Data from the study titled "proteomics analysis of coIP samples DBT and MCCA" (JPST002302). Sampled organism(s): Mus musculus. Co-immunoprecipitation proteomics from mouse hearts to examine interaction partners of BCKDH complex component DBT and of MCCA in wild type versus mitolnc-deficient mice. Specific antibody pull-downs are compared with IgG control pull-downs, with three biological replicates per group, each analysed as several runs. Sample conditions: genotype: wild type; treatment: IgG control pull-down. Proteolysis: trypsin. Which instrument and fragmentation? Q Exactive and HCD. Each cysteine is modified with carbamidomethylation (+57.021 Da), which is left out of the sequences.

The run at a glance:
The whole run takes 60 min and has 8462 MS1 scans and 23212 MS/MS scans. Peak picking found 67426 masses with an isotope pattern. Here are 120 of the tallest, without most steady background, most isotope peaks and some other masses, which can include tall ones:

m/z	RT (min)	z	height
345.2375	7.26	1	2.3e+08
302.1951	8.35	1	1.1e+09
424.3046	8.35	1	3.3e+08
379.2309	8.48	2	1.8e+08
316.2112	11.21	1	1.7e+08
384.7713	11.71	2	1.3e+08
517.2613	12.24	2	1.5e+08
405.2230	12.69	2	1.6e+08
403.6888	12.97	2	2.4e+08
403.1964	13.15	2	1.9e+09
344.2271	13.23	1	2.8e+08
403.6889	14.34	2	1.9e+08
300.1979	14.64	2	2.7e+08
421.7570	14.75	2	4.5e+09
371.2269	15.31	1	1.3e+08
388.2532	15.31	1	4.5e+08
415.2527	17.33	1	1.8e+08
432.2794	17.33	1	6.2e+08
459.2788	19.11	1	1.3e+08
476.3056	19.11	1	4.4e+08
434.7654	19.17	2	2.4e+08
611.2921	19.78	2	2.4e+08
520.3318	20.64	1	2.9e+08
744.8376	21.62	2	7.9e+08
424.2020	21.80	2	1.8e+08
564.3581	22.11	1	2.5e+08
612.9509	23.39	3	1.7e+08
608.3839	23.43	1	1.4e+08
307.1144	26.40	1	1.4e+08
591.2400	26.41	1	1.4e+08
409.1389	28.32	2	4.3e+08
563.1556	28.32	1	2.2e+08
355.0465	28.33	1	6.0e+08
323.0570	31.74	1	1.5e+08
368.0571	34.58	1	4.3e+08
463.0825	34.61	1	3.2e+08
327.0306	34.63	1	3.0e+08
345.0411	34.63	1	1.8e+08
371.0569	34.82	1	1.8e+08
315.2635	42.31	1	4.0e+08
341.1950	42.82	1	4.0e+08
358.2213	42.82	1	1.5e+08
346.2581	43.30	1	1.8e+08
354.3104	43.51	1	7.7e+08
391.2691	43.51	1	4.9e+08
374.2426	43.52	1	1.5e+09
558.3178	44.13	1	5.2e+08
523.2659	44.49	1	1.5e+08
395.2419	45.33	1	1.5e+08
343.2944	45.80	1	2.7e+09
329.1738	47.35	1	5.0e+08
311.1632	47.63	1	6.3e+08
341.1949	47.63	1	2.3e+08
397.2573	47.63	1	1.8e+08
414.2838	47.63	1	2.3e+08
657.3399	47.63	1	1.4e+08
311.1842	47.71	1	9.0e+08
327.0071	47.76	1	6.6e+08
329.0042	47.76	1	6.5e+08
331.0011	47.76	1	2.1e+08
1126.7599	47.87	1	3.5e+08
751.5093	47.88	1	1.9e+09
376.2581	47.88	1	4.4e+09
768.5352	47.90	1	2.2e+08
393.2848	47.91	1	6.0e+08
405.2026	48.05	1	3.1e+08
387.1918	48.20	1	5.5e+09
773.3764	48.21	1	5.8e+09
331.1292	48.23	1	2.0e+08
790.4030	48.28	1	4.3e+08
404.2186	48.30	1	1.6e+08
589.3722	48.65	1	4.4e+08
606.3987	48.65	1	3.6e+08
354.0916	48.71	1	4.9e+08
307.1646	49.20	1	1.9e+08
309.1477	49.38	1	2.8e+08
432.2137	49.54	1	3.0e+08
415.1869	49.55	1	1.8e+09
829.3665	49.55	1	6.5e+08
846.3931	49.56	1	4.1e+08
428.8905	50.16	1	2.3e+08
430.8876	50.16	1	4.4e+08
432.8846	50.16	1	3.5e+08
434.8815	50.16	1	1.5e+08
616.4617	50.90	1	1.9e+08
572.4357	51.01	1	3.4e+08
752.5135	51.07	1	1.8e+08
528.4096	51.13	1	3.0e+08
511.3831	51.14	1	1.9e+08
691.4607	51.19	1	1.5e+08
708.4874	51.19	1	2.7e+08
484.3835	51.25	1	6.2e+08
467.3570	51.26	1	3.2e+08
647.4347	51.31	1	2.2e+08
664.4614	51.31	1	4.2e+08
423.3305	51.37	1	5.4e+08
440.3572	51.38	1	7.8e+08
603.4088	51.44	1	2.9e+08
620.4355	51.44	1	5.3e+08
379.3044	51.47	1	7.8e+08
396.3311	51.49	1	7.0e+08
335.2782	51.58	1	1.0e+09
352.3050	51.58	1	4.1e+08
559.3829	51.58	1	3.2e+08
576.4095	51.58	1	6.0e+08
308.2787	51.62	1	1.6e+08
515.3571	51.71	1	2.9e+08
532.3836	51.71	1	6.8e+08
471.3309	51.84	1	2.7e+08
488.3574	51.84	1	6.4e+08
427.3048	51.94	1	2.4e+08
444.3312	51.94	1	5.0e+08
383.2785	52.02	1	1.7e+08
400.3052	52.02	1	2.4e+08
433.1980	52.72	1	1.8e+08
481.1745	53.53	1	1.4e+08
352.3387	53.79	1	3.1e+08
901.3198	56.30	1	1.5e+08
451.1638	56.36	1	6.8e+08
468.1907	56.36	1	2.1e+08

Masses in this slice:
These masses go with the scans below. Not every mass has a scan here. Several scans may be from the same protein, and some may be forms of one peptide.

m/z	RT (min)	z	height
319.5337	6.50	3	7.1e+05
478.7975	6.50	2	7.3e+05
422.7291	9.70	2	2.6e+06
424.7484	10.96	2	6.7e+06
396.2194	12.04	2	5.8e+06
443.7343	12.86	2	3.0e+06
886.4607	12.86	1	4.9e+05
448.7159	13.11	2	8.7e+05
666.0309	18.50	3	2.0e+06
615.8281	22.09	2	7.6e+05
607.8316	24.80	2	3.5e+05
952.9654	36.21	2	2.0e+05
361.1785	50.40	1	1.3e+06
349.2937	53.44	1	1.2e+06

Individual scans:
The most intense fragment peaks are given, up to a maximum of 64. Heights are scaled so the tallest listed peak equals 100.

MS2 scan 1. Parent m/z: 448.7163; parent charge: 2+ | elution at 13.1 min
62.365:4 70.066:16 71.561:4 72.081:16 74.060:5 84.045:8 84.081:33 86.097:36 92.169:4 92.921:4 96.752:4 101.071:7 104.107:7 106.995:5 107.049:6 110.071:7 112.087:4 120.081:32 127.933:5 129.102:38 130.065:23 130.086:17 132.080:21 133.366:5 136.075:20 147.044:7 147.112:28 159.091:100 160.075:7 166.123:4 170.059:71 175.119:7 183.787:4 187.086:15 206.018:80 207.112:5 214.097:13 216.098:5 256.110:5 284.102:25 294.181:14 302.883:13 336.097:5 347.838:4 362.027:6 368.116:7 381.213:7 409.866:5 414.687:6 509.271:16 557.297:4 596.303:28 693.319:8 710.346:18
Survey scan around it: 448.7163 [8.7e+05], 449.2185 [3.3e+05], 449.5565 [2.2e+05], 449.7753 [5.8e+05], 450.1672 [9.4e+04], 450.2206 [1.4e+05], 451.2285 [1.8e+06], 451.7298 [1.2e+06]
Identified fragments:
84.081,immonium K-NH3
120.081,immonium F
129.102,y1-H2O+
130.086,y1-NH3+
147.112,y1+
159.091,immonium W
216.098,internal SGA
284.102,b2-NH3+
294.181,y2+
381.213,y3+
509.271,y5+
596.303,y6+
693.319,y7-NH3+
710.346,y7+
Possible sequences:
1) WNSGASFK	0.99
Source protein: Igh protein (Igh-VJ558, Q99KA4)

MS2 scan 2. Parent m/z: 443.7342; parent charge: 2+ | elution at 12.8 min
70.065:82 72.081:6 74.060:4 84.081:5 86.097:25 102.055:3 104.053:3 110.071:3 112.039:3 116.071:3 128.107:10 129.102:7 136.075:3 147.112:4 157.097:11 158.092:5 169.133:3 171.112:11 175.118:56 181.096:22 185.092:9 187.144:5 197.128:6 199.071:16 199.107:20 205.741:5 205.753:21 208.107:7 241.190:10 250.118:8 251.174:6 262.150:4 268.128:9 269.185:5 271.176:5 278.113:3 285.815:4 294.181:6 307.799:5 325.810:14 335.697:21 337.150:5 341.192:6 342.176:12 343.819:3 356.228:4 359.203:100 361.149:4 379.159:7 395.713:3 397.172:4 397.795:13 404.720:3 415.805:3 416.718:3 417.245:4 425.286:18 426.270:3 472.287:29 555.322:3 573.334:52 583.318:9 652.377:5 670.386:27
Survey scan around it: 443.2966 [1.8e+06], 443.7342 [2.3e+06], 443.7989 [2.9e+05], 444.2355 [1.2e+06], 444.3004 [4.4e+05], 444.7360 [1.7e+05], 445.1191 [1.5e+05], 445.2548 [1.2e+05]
Identified fragments:
70.065,immonium P
74.060,immonium T
86.097,immonium L/I
102.055,a1+
157.097,internal SP-CO
158.092,y1-NH3+
171.112,internal PT-CO
175.118,y1+
181.096,internal PT-H2O
185.092,internal SP
199.071,b2-H2O+
199.107,internal PT
262.150,y2+
335.697,y6++
341.192,y3-H2O+
342.176,y3-NH3+
359.203,y3+
397.172,b4-H2O+
472.287,y4+
555.322,y5-H2O+
573.334,y5+
652.377,y6-H2O+
670.386,y6+
Possible sequences:
1) [Acetyl]-SSPTIPSR	0.99
Source protein: Cytochrome b-c1 complex subunit 9 (Uqcr10, Q8R1I1)

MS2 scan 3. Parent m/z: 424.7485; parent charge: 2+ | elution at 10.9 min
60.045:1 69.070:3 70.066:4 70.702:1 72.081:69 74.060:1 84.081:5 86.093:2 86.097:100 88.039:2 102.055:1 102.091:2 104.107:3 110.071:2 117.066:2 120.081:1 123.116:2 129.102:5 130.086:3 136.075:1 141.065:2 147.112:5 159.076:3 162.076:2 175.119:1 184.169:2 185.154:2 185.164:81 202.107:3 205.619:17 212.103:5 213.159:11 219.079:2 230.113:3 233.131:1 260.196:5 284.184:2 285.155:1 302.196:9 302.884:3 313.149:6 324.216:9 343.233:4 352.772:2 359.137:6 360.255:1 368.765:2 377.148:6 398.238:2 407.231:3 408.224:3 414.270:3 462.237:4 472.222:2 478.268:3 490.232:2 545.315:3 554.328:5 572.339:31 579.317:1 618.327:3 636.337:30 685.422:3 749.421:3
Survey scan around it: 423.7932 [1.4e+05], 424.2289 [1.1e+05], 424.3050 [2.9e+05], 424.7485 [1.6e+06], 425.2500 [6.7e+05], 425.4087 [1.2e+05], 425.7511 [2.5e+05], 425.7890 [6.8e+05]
Identified fragments:
72.081,immonium V
74.060,immonium T
84.081,immonium K-NH3
86.097,immonium L/I
129.102,y1-H2O+
130.086,y1-NH3+
141.065,internal GT-H2O
147.112,y1+
159.076,internal GT
185.164,a2+
212.103,internal GTA-H2O
213.159,b2+
219.079,internal AM[Oxidation]
230.113,internal GTA
260.196,y2+
343.233,y3-CH4SO+
377.148,internal GTAM[Oxidation]
407.231,y3+
414.270,y4-CH4SO+
478.268,y4+
572.339,y6-CH4SO+
579.317,y5+
618.327,y6-H2O+
636.337,y6+
685.422,y7-CH4SO+
749.421,y7+
Possible sequences:
1) VIGTAM[Oxidation]IK	0.99
Source protein: Small ribosomal subunit protein uS17m (Mrps17, Q9CQE3)

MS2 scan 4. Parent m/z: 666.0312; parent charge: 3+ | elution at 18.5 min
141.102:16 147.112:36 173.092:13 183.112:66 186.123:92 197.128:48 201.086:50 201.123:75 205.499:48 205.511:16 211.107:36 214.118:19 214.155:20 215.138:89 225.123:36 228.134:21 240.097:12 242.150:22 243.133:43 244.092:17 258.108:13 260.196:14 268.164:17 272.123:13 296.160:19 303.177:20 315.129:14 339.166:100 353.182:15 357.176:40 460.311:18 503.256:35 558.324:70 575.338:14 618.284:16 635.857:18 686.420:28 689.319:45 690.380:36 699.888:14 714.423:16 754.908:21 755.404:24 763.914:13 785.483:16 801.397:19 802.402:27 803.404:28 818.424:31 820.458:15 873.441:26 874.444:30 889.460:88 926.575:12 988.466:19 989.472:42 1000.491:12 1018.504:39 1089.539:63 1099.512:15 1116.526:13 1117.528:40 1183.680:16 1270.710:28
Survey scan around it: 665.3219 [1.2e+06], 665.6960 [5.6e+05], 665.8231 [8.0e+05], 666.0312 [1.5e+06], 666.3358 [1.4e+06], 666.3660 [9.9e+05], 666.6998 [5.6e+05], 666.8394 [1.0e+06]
Identified fragments: -
Possible sequences: no peptide assigned

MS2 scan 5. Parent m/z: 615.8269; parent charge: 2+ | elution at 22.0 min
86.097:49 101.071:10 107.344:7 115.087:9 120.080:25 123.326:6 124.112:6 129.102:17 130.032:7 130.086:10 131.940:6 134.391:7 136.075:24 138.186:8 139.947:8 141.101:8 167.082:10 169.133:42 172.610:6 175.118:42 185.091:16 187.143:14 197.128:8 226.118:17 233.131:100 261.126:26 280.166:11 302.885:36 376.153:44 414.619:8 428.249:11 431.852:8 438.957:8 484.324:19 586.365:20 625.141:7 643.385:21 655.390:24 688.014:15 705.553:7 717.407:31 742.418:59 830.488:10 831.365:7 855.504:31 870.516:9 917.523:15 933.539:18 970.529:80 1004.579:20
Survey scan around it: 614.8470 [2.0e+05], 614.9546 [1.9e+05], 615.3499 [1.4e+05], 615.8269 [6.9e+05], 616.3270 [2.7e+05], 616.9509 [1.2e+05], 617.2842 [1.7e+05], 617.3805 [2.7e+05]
Identified fragments:
86.097,immonium L/I
175.118,y1+
197.128,b2-CH4SO+
233.131,a2+
261.126,b2+
376.153,b3+
484.324,y4+
655.390,y6+
742.418,y7+
855.504,y8+
970.529,y9+
Possible sequences:
1) M[Oxidation]IDLSGNPVLR	0.99
Source protein: CDP-diacylglycerol--inositol 3-phosphatidyltransferase (Cdipt, Q8VDP6)

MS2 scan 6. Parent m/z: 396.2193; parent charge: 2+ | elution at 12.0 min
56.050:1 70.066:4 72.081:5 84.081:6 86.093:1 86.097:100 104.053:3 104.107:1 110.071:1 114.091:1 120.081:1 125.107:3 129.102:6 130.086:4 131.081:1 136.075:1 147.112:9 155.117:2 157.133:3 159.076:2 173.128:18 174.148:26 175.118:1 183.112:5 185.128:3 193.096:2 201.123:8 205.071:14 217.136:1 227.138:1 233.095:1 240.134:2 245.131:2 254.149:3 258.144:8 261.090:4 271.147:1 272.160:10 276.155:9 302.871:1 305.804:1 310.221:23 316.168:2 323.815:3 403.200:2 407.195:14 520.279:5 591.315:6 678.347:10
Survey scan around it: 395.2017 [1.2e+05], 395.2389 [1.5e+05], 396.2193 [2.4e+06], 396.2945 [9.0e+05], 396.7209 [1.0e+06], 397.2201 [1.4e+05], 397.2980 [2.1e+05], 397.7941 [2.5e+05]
Identified fragments:
84.081,immonium K-NH3
86.097,immonium L/I
104.053,immonium M
129.102,y1-H2O+
130.086,y1-NH3+
131.081,internal SA-CO
147.112,y1+
157.133,internal AI-CO
159.076,internal SA
173.128,a2+
183.112,b2-H2O+
185.128,internal AI
201.123,b2+
217.136,internal IM-CO
233.095,internal ME-CO
245.131,internal IM
254.149,b3-H2O+
258.144,y2-H2O+
261.090,internal ME
272.160,b3+
276.155,y2+
316.168,internal AIM
403.200,internal SAIM
407.195,y3+
520.279,y4+
591.315,y5+
678.347,y6+
Possible sequences:
1) LSAIMEK	0.99
Source protein: Adenylate kinase isoenzyme 1 (Ak1, Q9R0Y5)

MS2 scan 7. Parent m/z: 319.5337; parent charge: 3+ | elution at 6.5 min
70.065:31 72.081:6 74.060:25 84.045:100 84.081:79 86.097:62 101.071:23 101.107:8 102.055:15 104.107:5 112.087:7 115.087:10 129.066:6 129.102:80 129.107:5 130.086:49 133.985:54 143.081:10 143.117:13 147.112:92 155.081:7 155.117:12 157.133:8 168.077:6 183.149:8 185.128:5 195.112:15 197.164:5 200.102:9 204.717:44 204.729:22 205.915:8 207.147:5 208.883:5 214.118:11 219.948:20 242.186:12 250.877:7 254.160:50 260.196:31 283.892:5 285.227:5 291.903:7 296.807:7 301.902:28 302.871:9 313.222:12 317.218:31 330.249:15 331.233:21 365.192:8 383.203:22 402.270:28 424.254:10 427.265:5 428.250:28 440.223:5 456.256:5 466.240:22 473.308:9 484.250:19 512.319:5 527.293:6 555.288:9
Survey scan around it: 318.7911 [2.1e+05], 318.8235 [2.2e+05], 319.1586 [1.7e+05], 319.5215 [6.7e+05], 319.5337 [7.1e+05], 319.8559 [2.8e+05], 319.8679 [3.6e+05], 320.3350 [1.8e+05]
Identified fragments:
74.060,y1++
84.045,immonium Q-NH3
84.081,immonium K-NH3
86.097,immonium L/I
101.071,immonium Q
101.107,a1+
129.102,y1-H2O+
130.086,y1-NH3+
147.112,y1+
242.186,b2+
260.196,y2+
285.227,a3+
313.222,b3+
317.218,y3+
424.254,b4-NH3+
427.265,y4-H2O+
428.250,y4-NH3+
512.319,b5+
Possible sequences:
1) KIAQAQGLK	0.99
Source protein: Adenosine 5'-monophosphoramidase HINT2 (Hint2, Q9D0S9)
Looks chimeric with: RPETAAALK [z=3] - b2+ 254.160, y3+ 331.233, b3+ 383.203, y4+ 402.270, y5+ 473.308, b4+ 484.250, b5+ 555.288

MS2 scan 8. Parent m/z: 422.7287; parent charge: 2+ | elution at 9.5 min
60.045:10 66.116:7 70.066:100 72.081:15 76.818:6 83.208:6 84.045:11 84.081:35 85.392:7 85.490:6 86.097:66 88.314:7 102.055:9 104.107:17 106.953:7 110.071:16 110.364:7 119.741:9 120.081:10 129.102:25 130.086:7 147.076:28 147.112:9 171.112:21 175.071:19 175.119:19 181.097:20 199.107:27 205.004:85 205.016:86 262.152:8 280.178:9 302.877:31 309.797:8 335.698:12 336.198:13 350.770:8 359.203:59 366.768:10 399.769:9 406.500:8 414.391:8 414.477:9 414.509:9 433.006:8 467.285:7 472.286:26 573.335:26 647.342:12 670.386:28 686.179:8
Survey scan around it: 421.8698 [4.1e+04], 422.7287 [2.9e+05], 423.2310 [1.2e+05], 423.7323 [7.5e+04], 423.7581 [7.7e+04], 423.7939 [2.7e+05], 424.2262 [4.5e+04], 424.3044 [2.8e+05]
Relative to scan 2, this peptide measures about 42.01 Da lighter. The peaks in common include that scan's y1+, y2+, y3+, y4+, y5+, y6+ and y6++.
Identified fragments:
60.045,a1+
70.066,immonium P
86.097,immonium L/I
147.076,a2+
175.071,b2+
175.119,y1+
262.152,y2+
335.698,y6++
359.203,y3+
472.286,y4+
573.335,y5+
670.386,y6+
Possible sequences:
1) SSPTIPSR	0.99
Source protein: Cytochrome b-c1 complex subunit 9 (Uqcr10, Q8R1I1)

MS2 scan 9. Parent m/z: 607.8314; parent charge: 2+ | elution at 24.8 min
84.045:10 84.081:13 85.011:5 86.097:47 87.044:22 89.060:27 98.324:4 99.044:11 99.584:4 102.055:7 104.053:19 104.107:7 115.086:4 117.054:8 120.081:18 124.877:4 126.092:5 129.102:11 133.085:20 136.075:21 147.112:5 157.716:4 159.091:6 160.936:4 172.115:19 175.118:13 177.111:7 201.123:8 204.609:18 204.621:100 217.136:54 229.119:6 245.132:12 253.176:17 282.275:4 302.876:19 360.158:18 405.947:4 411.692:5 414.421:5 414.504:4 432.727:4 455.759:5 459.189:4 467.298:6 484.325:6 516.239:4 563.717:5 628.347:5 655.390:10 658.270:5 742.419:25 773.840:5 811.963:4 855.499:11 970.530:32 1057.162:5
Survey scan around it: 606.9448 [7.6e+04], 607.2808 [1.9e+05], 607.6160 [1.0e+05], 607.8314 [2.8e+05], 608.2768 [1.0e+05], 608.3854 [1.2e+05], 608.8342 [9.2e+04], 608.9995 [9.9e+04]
Compared with scan 5, this peptide measures about 15.99 Da lighter. Recurring here: that scan's y1+, y4+, y6+, y7+, y8+ and y9+. Shifted by that mass: that scan's b2+ to 245.132, b3+ to 360.158.
Identified fragments:
86.097,immonium L/I
104.053,immonium M
175.118,y1+
217.136,a2+
245.132,b2+
360.158,b3+
467.298,y4-NH3+
484.325,y4+
655.390,y6+
742.419,y7+
855.499,y8+
970.530,y9+
Possible sequences:
1) MIDLSGNPVLR	0.99
Source protein: CDP-diacylglycerol--inositol 3-phosphatidyltransferase (Cdipt, Q8VDP6)

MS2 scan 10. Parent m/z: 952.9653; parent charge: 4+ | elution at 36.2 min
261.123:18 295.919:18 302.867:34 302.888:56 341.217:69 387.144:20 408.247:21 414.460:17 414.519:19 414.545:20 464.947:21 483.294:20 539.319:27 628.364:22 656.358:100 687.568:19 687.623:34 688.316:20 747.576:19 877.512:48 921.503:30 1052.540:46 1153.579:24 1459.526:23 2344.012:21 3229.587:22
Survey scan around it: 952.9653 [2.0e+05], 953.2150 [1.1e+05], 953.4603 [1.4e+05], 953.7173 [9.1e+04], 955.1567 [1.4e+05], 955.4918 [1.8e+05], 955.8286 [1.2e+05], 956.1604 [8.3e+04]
Identified fragments:
341.217,y3+
539.319,y5+
628.364,a6+
656.358,b6+
877.512,y8+
921.503,b9+
1052.540,b10+
1153.579,y10+
Possible sequences:
1) KAEEVVPPAMYQFSQYVCQQTGLEM[Oxidation]PQLPTPPK with an M+1 precursor	0.60
Source protein: MICOS complex subunit MIC13 (Micos13, Q8R404), if the peptide is right

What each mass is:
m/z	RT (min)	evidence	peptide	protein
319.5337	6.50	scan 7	KIAQAQGLK	Hint2
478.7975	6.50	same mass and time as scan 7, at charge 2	KIAQAQGLK	Hint2
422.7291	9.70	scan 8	SSPTIPSR	Uqcr10
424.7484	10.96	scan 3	VIGTAM[Oxidation]IK	Mrps17
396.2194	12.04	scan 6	LSAIMEK	Ak1
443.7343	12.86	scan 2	[Acetyl]-SSPTIPSR	Uqcr10
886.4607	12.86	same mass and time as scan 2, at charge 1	[Acetyl]-SSPTIPSR	Uqcr10
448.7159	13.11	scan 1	WNSGASFK	Igh-VJ558
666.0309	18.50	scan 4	unlabelled	-
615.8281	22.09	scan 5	M[Oxidation]IDLSGNPVLR	Cdipt
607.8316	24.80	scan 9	MIDLSGNPVLR	Cdipt
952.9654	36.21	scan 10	KAEEVVPPAMYQFSQYVCQQTGLEM[Oxidation]PQLPTPPK with an M+1 precursor (uncertain)	Micos13, if the peptide is right
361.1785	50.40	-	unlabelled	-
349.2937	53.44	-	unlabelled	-